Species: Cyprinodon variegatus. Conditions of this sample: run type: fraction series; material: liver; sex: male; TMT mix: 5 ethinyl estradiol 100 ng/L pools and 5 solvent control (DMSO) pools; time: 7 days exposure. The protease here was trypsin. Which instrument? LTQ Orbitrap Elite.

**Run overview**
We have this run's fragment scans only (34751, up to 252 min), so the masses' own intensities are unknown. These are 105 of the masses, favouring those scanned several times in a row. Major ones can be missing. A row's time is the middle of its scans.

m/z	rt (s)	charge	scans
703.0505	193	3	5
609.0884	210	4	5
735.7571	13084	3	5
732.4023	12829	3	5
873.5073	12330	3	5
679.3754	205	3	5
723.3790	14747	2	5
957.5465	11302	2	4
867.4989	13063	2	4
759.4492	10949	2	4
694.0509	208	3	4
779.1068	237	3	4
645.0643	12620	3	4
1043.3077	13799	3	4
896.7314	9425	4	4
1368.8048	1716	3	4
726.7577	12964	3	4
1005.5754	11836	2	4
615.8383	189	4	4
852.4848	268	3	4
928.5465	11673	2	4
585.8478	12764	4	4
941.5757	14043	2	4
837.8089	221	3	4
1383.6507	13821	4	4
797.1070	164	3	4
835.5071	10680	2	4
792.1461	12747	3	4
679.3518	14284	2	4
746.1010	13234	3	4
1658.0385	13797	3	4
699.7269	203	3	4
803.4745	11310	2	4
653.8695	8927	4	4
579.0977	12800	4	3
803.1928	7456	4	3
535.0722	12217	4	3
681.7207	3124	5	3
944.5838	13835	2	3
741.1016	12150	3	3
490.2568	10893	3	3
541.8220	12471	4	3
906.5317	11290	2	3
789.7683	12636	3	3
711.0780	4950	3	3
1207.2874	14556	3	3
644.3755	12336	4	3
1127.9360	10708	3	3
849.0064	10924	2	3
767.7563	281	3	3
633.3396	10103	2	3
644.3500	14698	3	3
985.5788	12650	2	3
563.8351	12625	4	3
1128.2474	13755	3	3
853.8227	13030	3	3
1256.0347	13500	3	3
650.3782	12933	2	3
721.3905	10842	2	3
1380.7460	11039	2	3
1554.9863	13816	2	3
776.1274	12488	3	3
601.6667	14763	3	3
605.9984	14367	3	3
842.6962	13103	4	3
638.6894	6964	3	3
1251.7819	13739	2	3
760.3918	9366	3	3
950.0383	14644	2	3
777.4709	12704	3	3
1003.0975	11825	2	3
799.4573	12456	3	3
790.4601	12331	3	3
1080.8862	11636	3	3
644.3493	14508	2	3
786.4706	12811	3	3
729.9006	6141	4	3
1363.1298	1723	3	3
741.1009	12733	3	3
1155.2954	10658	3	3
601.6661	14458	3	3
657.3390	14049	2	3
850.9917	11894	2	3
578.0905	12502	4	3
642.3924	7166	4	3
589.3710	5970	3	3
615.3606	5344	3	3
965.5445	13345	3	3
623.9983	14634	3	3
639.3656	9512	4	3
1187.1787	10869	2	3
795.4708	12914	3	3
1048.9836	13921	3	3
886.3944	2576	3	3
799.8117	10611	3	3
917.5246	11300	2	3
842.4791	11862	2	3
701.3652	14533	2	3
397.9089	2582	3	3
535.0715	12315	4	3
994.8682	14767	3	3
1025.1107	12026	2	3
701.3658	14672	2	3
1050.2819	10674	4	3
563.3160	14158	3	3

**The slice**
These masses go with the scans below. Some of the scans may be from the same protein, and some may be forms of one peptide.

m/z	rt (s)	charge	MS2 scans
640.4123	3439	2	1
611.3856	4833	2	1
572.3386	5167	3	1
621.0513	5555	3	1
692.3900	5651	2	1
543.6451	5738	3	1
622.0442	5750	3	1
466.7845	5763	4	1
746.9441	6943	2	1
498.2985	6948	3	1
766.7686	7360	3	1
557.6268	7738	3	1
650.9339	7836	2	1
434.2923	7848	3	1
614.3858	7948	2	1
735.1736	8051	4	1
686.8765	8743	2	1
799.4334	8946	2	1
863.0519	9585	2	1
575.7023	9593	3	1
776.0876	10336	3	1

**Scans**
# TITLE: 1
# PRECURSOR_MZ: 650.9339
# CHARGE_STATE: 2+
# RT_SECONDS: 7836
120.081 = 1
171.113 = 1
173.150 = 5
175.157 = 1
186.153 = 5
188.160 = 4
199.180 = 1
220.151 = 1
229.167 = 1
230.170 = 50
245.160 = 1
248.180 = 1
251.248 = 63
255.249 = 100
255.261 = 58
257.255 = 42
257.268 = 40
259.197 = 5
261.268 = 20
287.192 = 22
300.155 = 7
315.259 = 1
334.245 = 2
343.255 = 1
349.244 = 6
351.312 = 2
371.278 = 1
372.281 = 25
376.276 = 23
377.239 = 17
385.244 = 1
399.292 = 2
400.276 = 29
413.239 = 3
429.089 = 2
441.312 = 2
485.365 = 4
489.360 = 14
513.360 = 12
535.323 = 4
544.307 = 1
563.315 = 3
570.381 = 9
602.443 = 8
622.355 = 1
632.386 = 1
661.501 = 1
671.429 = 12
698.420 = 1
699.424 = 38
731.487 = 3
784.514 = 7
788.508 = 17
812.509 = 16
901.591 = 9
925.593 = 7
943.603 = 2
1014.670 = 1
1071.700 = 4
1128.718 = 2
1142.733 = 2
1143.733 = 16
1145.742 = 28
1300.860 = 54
Candidate: (+229.16)-GIIGEIIK(+229.16) (prob. 0.99)
Explained peaks: 230.170 [whole tag], 259.197 [a1], 287.192 [b1], 300.155 [int(IGE)], 372.281 [a2], 376.276 [y1], 400.276 [b2], 413.239 [int(IIGE)], 485.365 [a3], 489.360 [y2], 513.360 [b3], 570.381 [b4], 602.443 [y3], 671.429 [a5], 699.424 [b5], 731.487 [y4], 784.514 [a6], 788.508 [y5], 812.509 [b6], 901.591 [y6], 925.593 [b7], 1014.670 [y7], 1300.860 [precursor]

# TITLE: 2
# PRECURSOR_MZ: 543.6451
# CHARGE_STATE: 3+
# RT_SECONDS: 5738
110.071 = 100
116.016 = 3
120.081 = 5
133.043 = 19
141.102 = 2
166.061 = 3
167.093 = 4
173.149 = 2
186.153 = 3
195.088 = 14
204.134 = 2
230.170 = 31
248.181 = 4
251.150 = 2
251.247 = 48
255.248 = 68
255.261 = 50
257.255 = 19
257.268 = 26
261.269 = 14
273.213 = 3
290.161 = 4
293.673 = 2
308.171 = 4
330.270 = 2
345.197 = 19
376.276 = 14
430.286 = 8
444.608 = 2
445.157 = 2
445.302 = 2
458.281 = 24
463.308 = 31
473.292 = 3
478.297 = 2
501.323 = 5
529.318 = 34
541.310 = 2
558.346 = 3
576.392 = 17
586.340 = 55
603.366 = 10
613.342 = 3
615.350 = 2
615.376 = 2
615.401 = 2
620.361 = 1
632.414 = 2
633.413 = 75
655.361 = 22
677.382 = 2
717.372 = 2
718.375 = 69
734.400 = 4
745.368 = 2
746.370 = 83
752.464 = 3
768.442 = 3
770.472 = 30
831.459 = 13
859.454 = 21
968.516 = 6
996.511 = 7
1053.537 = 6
Candidate: (+229.16)-DLAGC(+57.02)IHGLSK(+229.16) (prob. 0.99)
Explained peaks: 110.071 [imm H], 133.043 [imm C(cam)], 167.093 [int(HG-CO)], 195.088 [int(HG)], 230.170 [whole tag], 251.150 [int(IH)], 308.171 [int(IHG)], 345.197 [b1], 376.276 [y1], 430.286 [a2], 445.302 [y2-H2O], 458.281 [b2], 463.308 [y2], 501.323 [a3], 529.318 [b3], 558.346 [a4], 576.392 [y3], 586.340 [b4], 615.401 [y4-H2O], 633.413 [y4], 718.375 [a5], 746.370 [b5], 752.464 [y5-H2O], 770.472 [y5], 831.459 [a6], 859.454 [b6], 968.516 [a7], 996.511 [b7], 1053.537 [b8]

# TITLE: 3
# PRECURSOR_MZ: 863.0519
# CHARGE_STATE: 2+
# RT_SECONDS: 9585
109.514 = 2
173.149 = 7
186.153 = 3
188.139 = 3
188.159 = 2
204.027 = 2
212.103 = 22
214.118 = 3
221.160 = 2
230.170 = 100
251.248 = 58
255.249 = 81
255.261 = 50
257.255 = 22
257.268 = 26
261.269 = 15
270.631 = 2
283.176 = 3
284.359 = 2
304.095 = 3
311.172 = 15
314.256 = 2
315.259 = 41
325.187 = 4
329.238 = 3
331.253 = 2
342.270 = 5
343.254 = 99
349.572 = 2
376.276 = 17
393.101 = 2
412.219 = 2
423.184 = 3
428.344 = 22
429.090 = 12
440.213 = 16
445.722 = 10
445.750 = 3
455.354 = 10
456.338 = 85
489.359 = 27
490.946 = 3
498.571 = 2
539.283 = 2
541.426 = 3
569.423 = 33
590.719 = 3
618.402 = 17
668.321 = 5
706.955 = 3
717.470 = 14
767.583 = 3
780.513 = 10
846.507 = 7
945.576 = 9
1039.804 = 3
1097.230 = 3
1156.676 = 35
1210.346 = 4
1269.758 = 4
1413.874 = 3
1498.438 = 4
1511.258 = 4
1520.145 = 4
Candidate: (+229.16)-LILPNVEVELK(+229.16) (prob. 0.99)
Explained peaks: 212.103 [int(PN)], 214.118 [int(NV)], 230.170 [whole tag], 311.172 [int(PNV)], 315.259 [a1], 325.187 [int(LPN)], 343.254 [b1], 376.276 [y1], 428.344 [a2], 440.213 [int(PNVE)], 456.338 [b2], 489.359 [y2], 539.283 [int(PNVEV)], 541.426 [a3], 569.423 [b3], 618.402 [y3], 668.321 [int(PNVEVE)], 717.470 [y4], 780.513 [b5], 846.507 [y5], 945.576 [y6], 1156.676 [y8], 1269.758 [y9]

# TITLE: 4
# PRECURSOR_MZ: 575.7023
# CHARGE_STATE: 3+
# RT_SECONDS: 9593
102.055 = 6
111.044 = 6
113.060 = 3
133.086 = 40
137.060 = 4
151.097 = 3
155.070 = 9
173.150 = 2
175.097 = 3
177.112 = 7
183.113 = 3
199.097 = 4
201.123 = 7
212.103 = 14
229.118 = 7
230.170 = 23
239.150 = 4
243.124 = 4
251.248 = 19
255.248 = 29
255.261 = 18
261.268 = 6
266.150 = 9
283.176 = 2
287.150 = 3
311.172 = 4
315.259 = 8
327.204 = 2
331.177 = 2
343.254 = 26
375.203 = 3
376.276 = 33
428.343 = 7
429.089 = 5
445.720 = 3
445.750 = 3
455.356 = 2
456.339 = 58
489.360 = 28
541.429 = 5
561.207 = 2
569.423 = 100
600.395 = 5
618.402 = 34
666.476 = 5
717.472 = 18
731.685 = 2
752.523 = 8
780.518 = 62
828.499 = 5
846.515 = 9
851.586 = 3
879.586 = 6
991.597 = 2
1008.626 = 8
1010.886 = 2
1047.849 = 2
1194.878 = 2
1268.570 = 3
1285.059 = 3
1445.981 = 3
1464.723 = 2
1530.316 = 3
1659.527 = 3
The same neutral mass as scan 3, at another charge and at about the same time. Recurring here: scan 3's b2, b3, b5, y1, y2, y3, y4 and y5.
Candidate: (+229.16)-LILPNVEVELK(+229.16) (prob. 0.99)
Explained peaks: 102.055 [imm E], 201.123 [int(VE-CO)], 212.103 [int(PN)], 229.118 [int(VE)], 230.170 [whole tag], 311.172 [int(PNV)], 315.259 [a1], 343.254 [b1], 376.276 [y1], 428.343 [a2], 456.339 [b2], 489.360 [y2], 541.429 [a3], 569.423 [b3], 600.395 [y3-H2O], 618.402 [y3], 666.476 [b4], 717.472 [y4], 752.523 [a5], 780.518 [b5], 828.499 [y5-H2O], 846.515 [y5], 851.586 [a6], 879.586 [b6], 991.597 [b7-NH3], 1008.626 [b7]

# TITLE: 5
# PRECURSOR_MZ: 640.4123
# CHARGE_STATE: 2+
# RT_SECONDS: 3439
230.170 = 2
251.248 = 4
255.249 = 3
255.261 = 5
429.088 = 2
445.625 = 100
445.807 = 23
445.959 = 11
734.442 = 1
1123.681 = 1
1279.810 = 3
Candidate: K(+229.16)YNVAVK(+229.16) (prob. 0.50); alternatively (+229.16)-KYNVAVK(+229.16) (prob. 0.10)
Explained peaks (first sequence): 230.170 [whole tag], 734.442 [b4], 1279.810 [precursor]

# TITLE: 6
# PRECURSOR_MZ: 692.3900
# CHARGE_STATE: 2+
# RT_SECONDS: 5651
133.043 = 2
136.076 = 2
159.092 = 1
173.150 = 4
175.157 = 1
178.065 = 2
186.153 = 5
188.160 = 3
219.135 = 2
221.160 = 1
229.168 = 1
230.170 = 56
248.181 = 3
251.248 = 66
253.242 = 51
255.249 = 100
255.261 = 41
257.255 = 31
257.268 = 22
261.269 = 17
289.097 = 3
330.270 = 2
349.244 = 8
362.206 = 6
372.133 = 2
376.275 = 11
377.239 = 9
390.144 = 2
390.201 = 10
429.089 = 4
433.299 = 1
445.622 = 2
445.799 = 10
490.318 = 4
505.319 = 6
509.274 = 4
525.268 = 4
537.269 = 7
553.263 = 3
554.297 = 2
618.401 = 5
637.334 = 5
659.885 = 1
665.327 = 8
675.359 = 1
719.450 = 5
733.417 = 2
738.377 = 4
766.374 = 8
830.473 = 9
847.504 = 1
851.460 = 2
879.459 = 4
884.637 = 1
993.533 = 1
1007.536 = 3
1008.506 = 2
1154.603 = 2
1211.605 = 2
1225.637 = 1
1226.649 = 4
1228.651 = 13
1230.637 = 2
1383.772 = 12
Candidate: (+229.16)-FC(+57.02)QTLEK(+229.16) (prob. 0.99)
Explained peaks: 133.043 [imm C(cam)], 230.170 [whole tag], 349.244 [a1], 376.275 [y1], 377.239 [b1], 505.319 [y2], 509.274 [a2], 537.269 [b2], 618.401 [y3], 637.334 [a3], 665.327 [b3], 719.450 [y4], 738.377 [a4], 766.374 [b4], 847.504 [y5], 851.460 [a5], 879.459 [b5], 1007.536 [y6], 1008.506 [b6], 1383.772 [precursor]

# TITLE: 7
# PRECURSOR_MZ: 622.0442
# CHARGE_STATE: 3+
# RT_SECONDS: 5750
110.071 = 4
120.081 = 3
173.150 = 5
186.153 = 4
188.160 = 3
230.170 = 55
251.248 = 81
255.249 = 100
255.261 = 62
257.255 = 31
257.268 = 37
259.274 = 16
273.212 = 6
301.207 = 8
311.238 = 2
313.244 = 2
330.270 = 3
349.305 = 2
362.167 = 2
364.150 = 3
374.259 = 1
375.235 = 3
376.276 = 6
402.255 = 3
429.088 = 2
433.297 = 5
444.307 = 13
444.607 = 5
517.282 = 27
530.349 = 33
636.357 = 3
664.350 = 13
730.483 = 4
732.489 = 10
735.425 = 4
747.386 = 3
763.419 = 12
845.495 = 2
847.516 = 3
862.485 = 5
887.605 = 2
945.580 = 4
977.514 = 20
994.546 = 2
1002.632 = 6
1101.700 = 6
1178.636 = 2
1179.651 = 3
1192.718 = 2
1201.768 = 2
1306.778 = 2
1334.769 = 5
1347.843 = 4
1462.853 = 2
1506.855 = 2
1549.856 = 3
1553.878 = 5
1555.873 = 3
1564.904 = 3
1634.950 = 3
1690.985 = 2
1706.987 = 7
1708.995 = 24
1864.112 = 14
Candidate: (+229.16)-ATDFVVDK(+229.16)PGK(+229.16) (prob. 0.99)
Explained peaks: 120.081 [imm F], 230.170 [whole tag], 273.212 [a1], 301.207 [b1], 364.150 [int(TDF)], 374.259 [a2], 376.276 [y1], 402.255 [b2], 433.297 [y2], 444.307 [y4(2+)], 517.282 [b3], 530.349 [y3], 636.357 [a4], 664.350 [b4], 735.425 [a5], 763.419 [b5], 862.485 [b6], 887.605 [y4], 977.514 [b7], 1002.632 [y5], 1101.700 [y6], 1306.778 [a8], 1334.769 [b8], 1347.843 [y8], 1462.853 [y9], 1864.112 [precursor]

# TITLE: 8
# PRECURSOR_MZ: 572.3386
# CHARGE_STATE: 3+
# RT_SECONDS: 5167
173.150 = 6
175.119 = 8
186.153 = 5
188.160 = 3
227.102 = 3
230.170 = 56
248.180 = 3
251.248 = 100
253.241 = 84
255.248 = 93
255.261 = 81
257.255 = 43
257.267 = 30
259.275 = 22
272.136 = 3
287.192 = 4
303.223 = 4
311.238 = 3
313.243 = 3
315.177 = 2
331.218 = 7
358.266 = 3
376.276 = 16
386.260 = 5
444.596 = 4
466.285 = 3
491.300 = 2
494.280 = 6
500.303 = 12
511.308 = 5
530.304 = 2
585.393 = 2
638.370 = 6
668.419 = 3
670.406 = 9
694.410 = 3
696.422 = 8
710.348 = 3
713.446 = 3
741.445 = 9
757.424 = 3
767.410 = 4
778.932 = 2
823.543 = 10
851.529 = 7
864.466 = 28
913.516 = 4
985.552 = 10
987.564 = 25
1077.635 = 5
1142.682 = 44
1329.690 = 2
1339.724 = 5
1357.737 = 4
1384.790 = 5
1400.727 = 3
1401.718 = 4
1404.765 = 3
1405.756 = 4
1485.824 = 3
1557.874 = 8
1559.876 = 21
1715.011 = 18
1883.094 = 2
Candidate: (+229.16)-TYK(+229.16)PEFDK(+229.16) (prob. 0.90)
Explained peaks: 230.170 [whole tag], 303.223 [a1], 331.218 [b1], 358.266 [y1-H2O], 376.276 [y1], 466.285 [a2], 491.300 [y2], 494.280 [b2], 638.370 [y3], 767.410 [y4], 823.543 [a3], 851.529 [b3], 864.466 [y5], 1077.635 [b5], 1339.724 [b7], 1384.790 [y7]

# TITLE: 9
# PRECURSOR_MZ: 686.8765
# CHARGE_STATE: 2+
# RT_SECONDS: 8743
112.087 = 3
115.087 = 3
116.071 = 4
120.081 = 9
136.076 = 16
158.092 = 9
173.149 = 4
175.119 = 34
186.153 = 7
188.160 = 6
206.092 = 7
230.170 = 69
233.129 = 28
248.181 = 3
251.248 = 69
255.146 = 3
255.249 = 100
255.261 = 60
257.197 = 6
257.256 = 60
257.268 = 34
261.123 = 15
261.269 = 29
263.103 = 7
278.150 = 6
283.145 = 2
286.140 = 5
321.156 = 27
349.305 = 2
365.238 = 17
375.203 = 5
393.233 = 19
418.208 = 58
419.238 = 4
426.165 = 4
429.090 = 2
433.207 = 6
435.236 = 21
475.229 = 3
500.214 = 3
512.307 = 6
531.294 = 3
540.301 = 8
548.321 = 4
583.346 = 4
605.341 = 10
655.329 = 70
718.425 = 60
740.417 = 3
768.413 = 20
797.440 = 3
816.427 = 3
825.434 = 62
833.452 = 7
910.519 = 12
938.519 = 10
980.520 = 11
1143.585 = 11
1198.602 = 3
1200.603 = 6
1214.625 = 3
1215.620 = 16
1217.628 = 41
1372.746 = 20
Candidate: (+229.16)-YFDLGLPYR (prob. 0.99)
Explained peaks: 112.087 [imm R-NH3], 120.081 [imm F], 136.076 [imm Y], 158.092 [y1-NH3], 175.119 [y1], 230.170 [whole tag], 233.129 [int(PY-CO)], 261.123 [int(PY)], 263.103 [int(FD)], 286.140 [int(DLG)], 321.156 [y2-NH3], 365.238 [a1], 393.233 [b1], 418.208 [y3-NH3], 433.207 [int(FDLG)], 435.236 [y3], 512.307 [a2], 531.294 [y4-NH3], 540.301 [b2], 548.321 [y4], 605.341 [y5], 655.329 [b3], 718.425 [y6], 740.417 [a4], 768.413 [b4], 797.440 [a5], 816.427 [y7-NH3], 825.434 [b5], 833.452 [y7], 910.519 [a6], 938.519 [b6], 980.520 [y8], 1372.746 [precursor]

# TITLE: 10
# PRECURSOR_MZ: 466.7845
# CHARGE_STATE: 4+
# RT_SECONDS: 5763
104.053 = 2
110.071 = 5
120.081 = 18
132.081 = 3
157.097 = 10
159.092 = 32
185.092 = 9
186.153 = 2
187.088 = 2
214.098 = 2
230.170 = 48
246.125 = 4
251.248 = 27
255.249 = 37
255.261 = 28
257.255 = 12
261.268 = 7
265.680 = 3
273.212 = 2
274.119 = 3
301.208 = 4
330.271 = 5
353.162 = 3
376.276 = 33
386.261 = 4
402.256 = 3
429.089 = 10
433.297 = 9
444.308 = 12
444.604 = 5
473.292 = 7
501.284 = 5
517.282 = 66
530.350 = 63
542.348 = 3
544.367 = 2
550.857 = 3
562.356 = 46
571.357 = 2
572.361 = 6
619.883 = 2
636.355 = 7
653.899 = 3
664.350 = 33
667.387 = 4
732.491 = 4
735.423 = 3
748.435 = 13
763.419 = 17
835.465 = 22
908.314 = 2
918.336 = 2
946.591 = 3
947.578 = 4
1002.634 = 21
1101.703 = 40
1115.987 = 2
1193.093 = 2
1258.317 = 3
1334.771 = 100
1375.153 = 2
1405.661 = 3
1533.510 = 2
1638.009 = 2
Same neutral mass as scan 7, at another charge and at about the same time. Shared peaks include scan 7's b5, b8, y1, y2, y3, y4(2+), y5 and y6.
Candidate: (+229.16)-ATDFVVDK(+229.16)PGK(+229.16) (prob. 0.99)
Explained peaks: 120.081 [imm F], 230.170 [whole tag], 265.680 [y3(2+)], 273.212 [a1], 301.208 [b1], 376.276 [y1], 402.256 [b2], 433.297 [y2], 444.308 [y4(2+)], 473.292 [int(DK(+229.16))], 517.282 [b3], 530.350 [y3], 542.348 [y6-H2O(2+)], 572.361 [int(VDK(+229.16))], 636.355 [a4], 664.350 [b4], 735.423 [a5], 763.419 [b5], 1002.634 [y5], 1101.703 [y6], 1334.771 [b8]

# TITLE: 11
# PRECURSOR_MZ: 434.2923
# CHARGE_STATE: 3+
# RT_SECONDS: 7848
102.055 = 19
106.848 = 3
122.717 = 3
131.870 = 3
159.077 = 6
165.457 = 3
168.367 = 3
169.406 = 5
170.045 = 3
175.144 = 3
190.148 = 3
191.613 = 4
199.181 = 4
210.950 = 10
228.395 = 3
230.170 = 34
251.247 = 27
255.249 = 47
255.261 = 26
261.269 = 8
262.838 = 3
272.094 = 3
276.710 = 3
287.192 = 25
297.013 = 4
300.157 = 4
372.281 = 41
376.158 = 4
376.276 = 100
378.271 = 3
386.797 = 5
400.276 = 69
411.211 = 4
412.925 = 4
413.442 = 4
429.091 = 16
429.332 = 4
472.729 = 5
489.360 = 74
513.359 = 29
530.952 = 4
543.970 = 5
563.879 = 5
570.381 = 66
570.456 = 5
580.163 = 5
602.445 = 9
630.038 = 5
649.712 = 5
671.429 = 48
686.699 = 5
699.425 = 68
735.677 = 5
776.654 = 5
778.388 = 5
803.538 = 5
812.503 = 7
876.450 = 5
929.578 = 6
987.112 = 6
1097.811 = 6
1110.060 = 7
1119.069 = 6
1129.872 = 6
Same neutral mass as scan 1, at another charge and at about the same time. Shared peaks include that scan's b2, b3, b4, b5, b6, y1, y2 and y3.
Candidate: (+229.16)-GIIGEIIK(+229.16) (prob. 0.99)
Explained peaks: 102.055 [imm E], 230.170 [whole tag], 287.192 [b1], 300.157 [int(IGE)], 372.281 [a2], 376.276 [y1], 400.276 [b2], 489.360 [y2], 513.359 [b3], 570.381 [b4], 602.445 [y3], 671.429 [a5], 699.425 [b5], 812.503 [b6]

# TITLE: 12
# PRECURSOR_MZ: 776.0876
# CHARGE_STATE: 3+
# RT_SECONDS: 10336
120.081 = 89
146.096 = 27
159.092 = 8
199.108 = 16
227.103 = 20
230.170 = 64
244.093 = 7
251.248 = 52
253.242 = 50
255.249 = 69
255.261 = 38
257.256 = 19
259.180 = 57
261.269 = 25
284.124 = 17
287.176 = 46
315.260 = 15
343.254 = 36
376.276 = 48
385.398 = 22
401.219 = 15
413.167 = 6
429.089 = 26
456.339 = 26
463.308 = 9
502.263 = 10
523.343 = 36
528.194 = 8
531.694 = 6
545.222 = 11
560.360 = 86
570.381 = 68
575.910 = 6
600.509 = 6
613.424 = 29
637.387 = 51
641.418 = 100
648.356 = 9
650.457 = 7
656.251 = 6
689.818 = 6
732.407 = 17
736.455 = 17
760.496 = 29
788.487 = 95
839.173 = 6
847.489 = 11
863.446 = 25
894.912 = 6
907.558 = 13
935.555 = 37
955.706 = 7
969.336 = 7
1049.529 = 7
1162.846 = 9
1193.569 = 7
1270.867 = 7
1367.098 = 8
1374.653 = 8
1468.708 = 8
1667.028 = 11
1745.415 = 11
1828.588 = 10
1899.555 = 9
Candidate: (+229.16)-IINAFFPEGEDQVNFK(+229.16) (prob. 0.99)
Explained peaks: 120.081 [imm F], 230.170 [whole tag], 284.124 [int(PEG)], 315.260 [a1], 343.254 [b1], 376.276 [y1], 413.167 [int(PEGE)], 456.339 [b2], 523.343 [y2], 528.194 [int(PEGED)], 570.381 [b3], 613.424 [a4], 637.387 [y3], 641.418 [b4], 656.251 [int(PEGEDQ)], 736.455 [y4], 760.496 [a5], 788.487 [b5], 847.489 [y5-NH3], 907.558 [a6], 935.555 [b6]

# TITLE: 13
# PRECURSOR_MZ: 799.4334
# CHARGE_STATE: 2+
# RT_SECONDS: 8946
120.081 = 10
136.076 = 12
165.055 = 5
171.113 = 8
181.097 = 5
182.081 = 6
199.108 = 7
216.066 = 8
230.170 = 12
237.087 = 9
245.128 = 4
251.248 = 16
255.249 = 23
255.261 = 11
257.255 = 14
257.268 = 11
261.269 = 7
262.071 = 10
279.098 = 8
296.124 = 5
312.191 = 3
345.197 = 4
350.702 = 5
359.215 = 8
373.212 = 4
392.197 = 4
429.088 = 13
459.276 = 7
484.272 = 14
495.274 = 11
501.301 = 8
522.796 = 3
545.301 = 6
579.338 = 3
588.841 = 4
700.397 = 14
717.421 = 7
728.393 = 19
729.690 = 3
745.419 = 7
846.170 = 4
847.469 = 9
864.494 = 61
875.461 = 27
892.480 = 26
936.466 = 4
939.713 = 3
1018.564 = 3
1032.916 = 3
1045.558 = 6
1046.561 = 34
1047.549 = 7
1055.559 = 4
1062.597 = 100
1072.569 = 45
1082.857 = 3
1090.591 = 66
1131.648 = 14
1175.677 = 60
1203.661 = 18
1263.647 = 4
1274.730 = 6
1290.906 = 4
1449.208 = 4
Candidate: (+229.16)-DRPFFPTLVNY (prob. 0.99)
Explained peaks: 120.081 [imm F], 136.076 [imm Y], 182.081 [y1], 230.170 [whole tag], 279.098 [y2-NH3], 296.124 [y2], 312.191 [int(PTL)], 345.197 [b1], 392.197 [int(PFF)], 484.272 [b2-NH3], 495.274 [b6(2+)], 501.301 [b2], 717.421 [a4], 728.393 [b4-NH3], 745.419 [b4], 864.494 [a5], 875.461 [b5-NH3], 892.480 [b5], 1062.597 [a7], 1072.569 [b7-H2O], 1090.591 [b7], 1175.677 [a8], 1203.661 [b8]

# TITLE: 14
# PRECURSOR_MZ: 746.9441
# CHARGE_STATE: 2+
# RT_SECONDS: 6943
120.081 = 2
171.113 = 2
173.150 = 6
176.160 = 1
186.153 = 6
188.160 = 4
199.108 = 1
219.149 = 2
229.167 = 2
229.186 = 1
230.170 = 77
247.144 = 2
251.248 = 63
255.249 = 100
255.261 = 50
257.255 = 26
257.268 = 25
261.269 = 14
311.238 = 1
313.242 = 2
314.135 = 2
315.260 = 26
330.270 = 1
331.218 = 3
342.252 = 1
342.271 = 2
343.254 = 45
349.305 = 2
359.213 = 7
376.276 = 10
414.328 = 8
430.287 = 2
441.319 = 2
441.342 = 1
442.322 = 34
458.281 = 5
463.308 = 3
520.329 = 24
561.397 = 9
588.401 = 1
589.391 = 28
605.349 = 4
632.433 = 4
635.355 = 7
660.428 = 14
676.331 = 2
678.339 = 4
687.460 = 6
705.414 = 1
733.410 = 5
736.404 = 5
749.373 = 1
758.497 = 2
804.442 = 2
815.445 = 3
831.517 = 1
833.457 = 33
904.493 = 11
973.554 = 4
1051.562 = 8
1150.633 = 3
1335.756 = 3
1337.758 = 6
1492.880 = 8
Candidate: (+229.16)-LVFAPTDGSK(+229.16) (prob. 0.99)
Explained peaks: 120.081 [imm F], 230.170 [whole tag], 314.135 [int(PTD)], 315.260 [a1], 343.254 [b1], 376.276 [y1], 414.328 [a2], 442.322 [b2], 463.308 [y2], 520.329 [y3], 561.397 [a3], 589.391 [b3], 632.433 [a4], 635.355 [y4], 660.428 [b4], 736.404 [y5], 815.445 [y6-H2O], 833.457 [y6], 904.493 [y7], 973.554 [b7], 1051.562 [y8], 1150.633 [y9], 1492.880 [precursor]

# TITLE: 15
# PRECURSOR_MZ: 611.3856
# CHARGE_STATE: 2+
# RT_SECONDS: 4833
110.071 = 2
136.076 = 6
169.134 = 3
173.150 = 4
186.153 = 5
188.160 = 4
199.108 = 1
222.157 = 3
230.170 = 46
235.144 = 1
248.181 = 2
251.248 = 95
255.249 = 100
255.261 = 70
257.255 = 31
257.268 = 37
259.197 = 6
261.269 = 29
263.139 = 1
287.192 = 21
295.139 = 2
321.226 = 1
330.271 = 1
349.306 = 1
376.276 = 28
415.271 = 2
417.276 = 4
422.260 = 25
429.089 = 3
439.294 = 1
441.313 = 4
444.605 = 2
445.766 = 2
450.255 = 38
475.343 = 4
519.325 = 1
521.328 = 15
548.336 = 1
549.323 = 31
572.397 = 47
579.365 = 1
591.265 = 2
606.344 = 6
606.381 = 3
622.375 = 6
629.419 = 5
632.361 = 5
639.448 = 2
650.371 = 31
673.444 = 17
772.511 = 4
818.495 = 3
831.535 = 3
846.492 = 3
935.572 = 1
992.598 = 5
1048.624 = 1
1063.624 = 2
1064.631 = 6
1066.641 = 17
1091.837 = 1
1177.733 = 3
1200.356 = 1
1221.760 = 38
Candidate: (+229.16)-GYVTPVK(+229.16) (prob. 0.99)
Explained peaks: 136.076 [imm Y], 230.170 [whole tag], 259.197 [a1], 287.192 [b1], 376.276 [y1], 422.260 [a2], 450.255 [b2], 475.343 [y2], 521.328 [a3], 549.323 [b3], 572.397 [y3], 622.375 [a4], 632.361 [b4-H2O], 650.371 [b4], 673.444 [y4], 772.511 [y5], 818.495 [a6], 846.492 [b6], 935.572 [y6], 1221.760 [precursor]

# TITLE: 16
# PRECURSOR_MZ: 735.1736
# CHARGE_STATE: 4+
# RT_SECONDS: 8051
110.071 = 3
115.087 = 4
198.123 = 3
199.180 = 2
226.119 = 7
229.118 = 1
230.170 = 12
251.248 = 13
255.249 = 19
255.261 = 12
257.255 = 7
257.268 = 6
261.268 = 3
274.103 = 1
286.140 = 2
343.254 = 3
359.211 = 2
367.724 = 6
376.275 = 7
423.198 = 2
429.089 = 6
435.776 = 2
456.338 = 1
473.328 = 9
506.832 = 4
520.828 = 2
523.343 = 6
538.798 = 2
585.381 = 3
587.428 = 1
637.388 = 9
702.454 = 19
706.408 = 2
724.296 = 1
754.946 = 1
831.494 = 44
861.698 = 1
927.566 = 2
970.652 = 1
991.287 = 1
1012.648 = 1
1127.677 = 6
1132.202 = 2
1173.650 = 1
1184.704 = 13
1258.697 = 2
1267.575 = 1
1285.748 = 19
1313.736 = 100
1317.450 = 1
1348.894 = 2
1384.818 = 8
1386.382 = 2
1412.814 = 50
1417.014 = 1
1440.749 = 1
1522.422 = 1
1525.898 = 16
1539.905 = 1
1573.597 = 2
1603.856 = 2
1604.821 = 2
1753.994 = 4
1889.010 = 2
Candidate: (+229.16)-K(+229.16)DPAGLSGEVLIDGAPQPPNFK(+229.16) (prob. 0.99)
Explained peaks: 198.123 [int(PQ-CO)], 226.119 [int(PQ)], 229.118 [int(EV)], 230.170 [whole tag], 274.103 [int(SGE)], 286.140 [int(GEV)], 359.211 [y4-NH3(2+)], 367.724 [y4(2+)], 376.275 [y1], 435.776 [b4(2+)], 520.828 [b6(2+)], 523.343 [y2], 587.428 [b1], 637.388 [y3], 702.454 [b2], 754.946 [b11-NH3(2+)], 831.494 [y5], 927.566 [b5], 1127.677 [b7], 1184.704 [b8], 1285.748 [a9], 1313.736 [b9], 1384.818 [a10], 1412.814 [b10], 1525.898 [b11], 1753.994 [b13]

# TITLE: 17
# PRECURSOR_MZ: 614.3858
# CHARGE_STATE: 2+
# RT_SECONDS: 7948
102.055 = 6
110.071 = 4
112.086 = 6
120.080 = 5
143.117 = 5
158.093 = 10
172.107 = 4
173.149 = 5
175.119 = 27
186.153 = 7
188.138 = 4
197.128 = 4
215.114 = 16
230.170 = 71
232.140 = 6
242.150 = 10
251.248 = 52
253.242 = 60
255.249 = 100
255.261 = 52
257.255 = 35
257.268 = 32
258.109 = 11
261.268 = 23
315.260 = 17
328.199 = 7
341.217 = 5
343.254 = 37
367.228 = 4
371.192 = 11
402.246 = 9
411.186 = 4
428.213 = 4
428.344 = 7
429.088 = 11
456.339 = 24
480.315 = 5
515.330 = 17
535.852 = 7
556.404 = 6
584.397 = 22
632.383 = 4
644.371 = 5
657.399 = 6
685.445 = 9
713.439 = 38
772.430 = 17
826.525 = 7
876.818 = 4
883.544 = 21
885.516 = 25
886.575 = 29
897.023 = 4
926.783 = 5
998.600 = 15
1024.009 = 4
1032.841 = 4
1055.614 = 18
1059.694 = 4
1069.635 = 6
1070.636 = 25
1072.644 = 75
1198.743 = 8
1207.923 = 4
Candidate: (+229.16)-LIQELGLGR (prob. 0.99)
Explained peaks: 102.055 [imm E], 112.086 [imm R-NH3], 158.093 [y1-NH3], 175.119 [y1], 215.114 [y2-NH3], 230.170 [whole tag], 232.140 [y2], 315.260 [a1], 328.199 [y3-NH3], 341.217 [int(LGLG)], 343.254 [b1], 371.192 [int(IQE)], 402.246 [y4], 428.213 [int(QELG)], 428.344 [a2], 456.339 [b2], 515.330 [y5], 556.404 [a3], 584.397 [b3], 644.371 [y6], 685.445 [a4], 713.439 [b4], 772.430 [y7], 826.525 [b5], 883.544 [b6], 885.516 [y8]

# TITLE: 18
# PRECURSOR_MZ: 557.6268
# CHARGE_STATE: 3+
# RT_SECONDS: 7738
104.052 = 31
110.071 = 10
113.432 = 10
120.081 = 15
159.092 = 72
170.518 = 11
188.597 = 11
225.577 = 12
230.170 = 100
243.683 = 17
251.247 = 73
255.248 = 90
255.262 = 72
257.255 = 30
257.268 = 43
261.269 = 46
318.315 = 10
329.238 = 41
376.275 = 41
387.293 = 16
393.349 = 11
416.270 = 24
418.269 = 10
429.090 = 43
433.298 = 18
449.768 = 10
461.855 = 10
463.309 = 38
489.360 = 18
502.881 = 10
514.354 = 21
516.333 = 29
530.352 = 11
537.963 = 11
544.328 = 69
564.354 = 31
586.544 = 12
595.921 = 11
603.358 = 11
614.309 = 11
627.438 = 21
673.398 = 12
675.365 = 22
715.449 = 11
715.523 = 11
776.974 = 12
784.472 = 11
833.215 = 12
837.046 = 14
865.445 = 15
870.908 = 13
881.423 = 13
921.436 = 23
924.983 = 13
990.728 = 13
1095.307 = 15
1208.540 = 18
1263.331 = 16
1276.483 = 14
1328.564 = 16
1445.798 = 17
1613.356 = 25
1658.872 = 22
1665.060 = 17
Candidate: (+229.16)-VSQMMDWTSK(+229.16) (prob. 0.99)
Explained peaks: 104.052 [imm M], 159.092 [imm W], 230.170 [whole tag], 329.238 [b1], 376.275 [y1], 416.270 [b2], 463.309 [y2], 516.333 [a3], 544.328 [b3], 564.354 [y3], 675.365 [b4], 921.436 [b6]

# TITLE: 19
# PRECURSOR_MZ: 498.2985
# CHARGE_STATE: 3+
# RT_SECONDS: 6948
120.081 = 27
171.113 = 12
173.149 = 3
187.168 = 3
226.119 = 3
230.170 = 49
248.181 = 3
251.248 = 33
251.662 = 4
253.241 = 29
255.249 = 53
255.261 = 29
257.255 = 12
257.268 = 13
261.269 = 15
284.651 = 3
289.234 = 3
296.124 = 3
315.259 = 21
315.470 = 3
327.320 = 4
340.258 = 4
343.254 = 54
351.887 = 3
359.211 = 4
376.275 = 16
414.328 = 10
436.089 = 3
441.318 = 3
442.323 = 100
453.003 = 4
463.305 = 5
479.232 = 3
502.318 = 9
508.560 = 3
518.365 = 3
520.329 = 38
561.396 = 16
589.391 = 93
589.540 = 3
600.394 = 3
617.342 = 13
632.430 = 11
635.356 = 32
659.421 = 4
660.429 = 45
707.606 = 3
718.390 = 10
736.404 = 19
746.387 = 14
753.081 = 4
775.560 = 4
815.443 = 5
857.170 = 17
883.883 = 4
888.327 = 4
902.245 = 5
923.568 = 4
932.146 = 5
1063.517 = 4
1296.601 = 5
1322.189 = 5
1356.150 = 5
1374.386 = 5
Same neutral mass as scan 14, at another charge and at about the same time. Shared peaks include scan 14's b2, b3, b4, y1, y2, y3, y4 and y5.
Candidate: (+229.16)-LVFAPTDGSK(+229.16) (prob. 0.99)
Explained peaks: 120.081 [imm F], 230.170 [whole tag], 251.662 [y3-H2O(2+)], 315.259 [a1], 343.254 [b1], 376.275 [y1], 414.328 [a2], 442.323 [b2], 463.305 [y2], 502.318 [y3-H2O], 520.329 [y3], 561.396 [a3], 589.391 [b3], 617.342 [y4-H2O], 632.430 [a4], 635.356 [y4], 660.429 [b4], 718.390 [y5-H2O], 736.404 [y5], 815.443 [y6-H2O]

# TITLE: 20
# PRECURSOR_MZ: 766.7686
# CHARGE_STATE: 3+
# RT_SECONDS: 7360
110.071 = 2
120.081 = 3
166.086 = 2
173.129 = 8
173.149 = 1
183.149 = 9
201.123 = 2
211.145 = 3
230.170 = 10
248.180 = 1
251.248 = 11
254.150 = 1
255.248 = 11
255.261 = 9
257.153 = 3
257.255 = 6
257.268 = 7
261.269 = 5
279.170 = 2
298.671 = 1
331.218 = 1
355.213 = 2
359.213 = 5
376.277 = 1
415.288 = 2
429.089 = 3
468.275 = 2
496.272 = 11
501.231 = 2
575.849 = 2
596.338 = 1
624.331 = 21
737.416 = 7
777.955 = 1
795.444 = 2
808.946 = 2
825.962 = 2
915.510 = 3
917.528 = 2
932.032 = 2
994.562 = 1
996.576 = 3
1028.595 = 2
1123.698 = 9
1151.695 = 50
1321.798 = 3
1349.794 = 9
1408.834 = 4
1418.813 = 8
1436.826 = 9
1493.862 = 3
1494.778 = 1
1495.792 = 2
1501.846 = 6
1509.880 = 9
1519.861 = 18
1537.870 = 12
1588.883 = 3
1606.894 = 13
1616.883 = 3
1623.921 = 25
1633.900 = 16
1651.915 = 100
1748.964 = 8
Candidate: (+229.16)-EHQIGK(+229.16)PTSTNPIASIF (prob. 0.99)
Explained peaks: 110.071 [imm H], 120.081 [imm F], 166.086 [y1], 173.129 [int(SI-CO)], 183.149 [int(PI-CO)], 201.123 [int(SI)], 211.145 [int(PI)], 230.170 [whole tag], 279.170 [y2], 331.218 [a1], 359.213 [b1], 415.288 [int(GK(+229.16))], 468.275 [a2], 496.272 [b2], 501.231 [int(PTSTN)], 596.338 [a3], 624.331 [b3], 737.416 [b4], 1123.698 [a6], 1151.695 [b6], 1321.798 [a8], 1349.794 [b8], 1408.834 [a9], 1418.813 [b9-H2O], 1436.826 [b9], 1509.880 [a10], 1519.861 [b10-H2O], 1537.870 [b10], 1623.921 [a11], 1633.900 [b11-H2O], 1651.915 [b11], 1748.964 [b12]

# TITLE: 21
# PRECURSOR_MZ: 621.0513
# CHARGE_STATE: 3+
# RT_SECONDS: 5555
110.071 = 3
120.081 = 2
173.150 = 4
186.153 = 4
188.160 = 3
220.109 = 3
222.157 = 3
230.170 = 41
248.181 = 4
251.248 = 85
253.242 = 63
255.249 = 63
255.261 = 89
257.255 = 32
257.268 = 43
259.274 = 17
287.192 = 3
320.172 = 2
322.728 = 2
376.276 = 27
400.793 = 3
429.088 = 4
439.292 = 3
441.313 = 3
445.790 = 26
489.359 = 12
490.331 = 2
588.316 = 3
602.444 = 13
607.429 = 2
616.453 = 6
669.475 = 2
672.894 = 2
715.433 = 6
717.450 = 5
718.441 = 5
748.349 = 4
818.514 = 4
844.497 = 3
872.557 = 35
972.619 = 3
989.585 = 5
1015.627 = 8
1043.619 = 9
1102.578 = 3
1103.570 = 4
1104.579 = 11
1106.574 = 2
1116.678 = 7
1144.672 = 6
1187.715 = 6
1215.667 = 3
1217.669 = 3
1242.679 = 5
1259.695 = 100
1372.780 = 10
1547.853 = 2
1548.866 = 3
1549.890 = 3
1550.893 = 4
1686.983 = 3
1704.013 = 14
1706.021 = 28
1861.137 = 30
Candidate: (+229.16)-GK(+229.16)LDGNTDLIK(+229.16) (prob. 0.99)
Explained peaks: 230.170 [whole tag], 287.192 [b1], 322.728 [b2(2+)], 376.276 [y1], 489.359 [y2], 602.444 [y3], 616.453 [a2], 818.514 [y5], 872.557 [b4], 989.585 [y7], 1015.627 [a6], 1043.619 [b6], 1116.678 [a7], 1144.672 [b7], 1242.679 [b8-NH3], 1259.695 [b8], 1372.780 [b9], 1861.137 [precursor]

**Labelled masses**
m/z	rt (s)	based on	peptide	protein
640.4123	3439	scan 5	K(+229.16)YNVAVK(+229.16) (uncertain)	Isocitrate dehydrogenase [NADP] (A0A3Q2DA04), if the peptide is right
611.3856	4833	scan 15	(+229.16)-GYVTPVK(+229.16)	Zgc:174153 (A0A3Q2E593)
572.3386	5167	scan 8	(+229.16)-TYK(+229.16)PEFDK(+229.16)	Isocitrate dehydrogenase [NADP] (A0A3Q2DA04)
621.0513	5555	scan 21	(+229.16)-GK(+229.16)LDGNTDLIK(+229.16)	Isocitrate dehydrogenase [NADP] (A0A3Q2DA04)
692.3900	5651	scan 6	(+229.16)-FC(+57.02)QTLEK(+229.16)	Isocitrate dehydrogenase [NADP] (A0A3Q2DA04)
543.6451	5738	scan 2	(+229.16)-DLAGC(+57.02)IHGLSK(+229.16)	Isocitrate dehydrogenase [NADP] (A0A3Q2DA04)
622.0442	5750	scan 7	(+229.16)-ATDFVVDK(+229.16)PGK(+229.16)	Isocitrate dehydrogenase [NADP] (A0A3Q2DA04)
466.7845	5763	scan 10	(+229.16)-ATDFVVDK(+229.16)PGK(+229.16)	Isocitrate dehydrogenase [NADP] (A0A3Q2DA04)
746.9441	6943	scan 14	(+229.16)-LVFAPTDGSK(+229.16)	Isocitrate dehydrogenase [NADP] (A0A3Q2DA04)
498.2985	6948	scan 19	(+229.16)-LVFAPTDGSK(+229.16)	Isocitrate dehydrogenase [NADP] (A0A3Q2DA04)
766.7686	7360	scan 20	(+229.16)-EHQIGK(+229.16)PTSTNPIASIF	Isocitrate dehydrogenase [NADP] (A0A3Q2DA04)
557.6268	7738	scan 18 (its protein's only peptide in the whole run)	(+229.16)-VSQMMDWTSK(+229.16)	Dolichyl-diphosphooligosaccharide--protein glycosyltransferase subunit MAGT1 (A0A3Q2EEY8) (rests on one peptide)
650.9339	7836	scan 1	(+229.16)-GIIGEIIK(+229.16)	Nucleoside diphosphate kinase (A0A3Q2DDV6)
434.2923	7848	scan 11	(+229.16)-GIIGEIIK(+229.16)	Nucleoside diphosphate kinase (A0A3Q2DDV6)
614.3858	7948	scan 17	(+229.16)-LIQELGLGR	ATP-binding cassette, sub-family G (WHITE), member 2a (A0A3Q2GG84)
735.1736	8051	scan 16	(+229.16)-K(+229.16)DPAGLSGEVLIDGAPQPPNFK(+229.16)	ATP-binding cassette, sub-family G (WHITE), member 2a (A0A3Q2GG84)
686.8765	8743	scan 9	(+229.16)-YFDLGLPYR	Isocitrate dehydrogenase [NADP] (A0A3Q2DA04)
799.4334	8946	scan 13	(+229.16)-DRPFFPTLVNY	Nucleoside diphosphate kinase (A0A3Q2DDV6)
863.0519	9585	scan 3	(+229.16)-LILPNVEVELK(+229.16)	Isocitrate dehydrogenase [NADP] (A0A3Q2DA04)
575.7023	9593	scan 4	(+229.16)-LILPNVEVELK(+229.16)	Isocitrate dehydrogenase [NADP] (A0A3Q2DA04)
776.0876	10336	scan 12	(+229.16)-IINAFFPEGEDQVNFK(+229.16)	Calcineurin-like EF-hand protein 1 (A0A3Q2EJ02)

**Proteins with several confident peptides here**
- Scans 1, 11 and 13: 2 peptides of Nucleoside diphosphate kinase (A0A3Q2DDV6). These scans cover residues 18-25 and 56-66 of its 150 residues.
- Scans 2, 3, 4, 6, 7, 8, 9, 10, 14, 19, 20 and 21: 9 peptides of Isocitrate dehydrogenase [NADP] (A0A3Q2DA04). These scans cover residues 72-91, 183-193, 196-205, 275-282, 359-375, 385-402 and 416-426 of its 453 residues. Scan 5 may belong here too.
- Scans 16 and 17: 2 peptides of ATP-binding cassette, sub-family G (WHITE), member 2a (A0A3Q2GG84). These scans cover residues 86-107 and 153-161 of its 638 residues.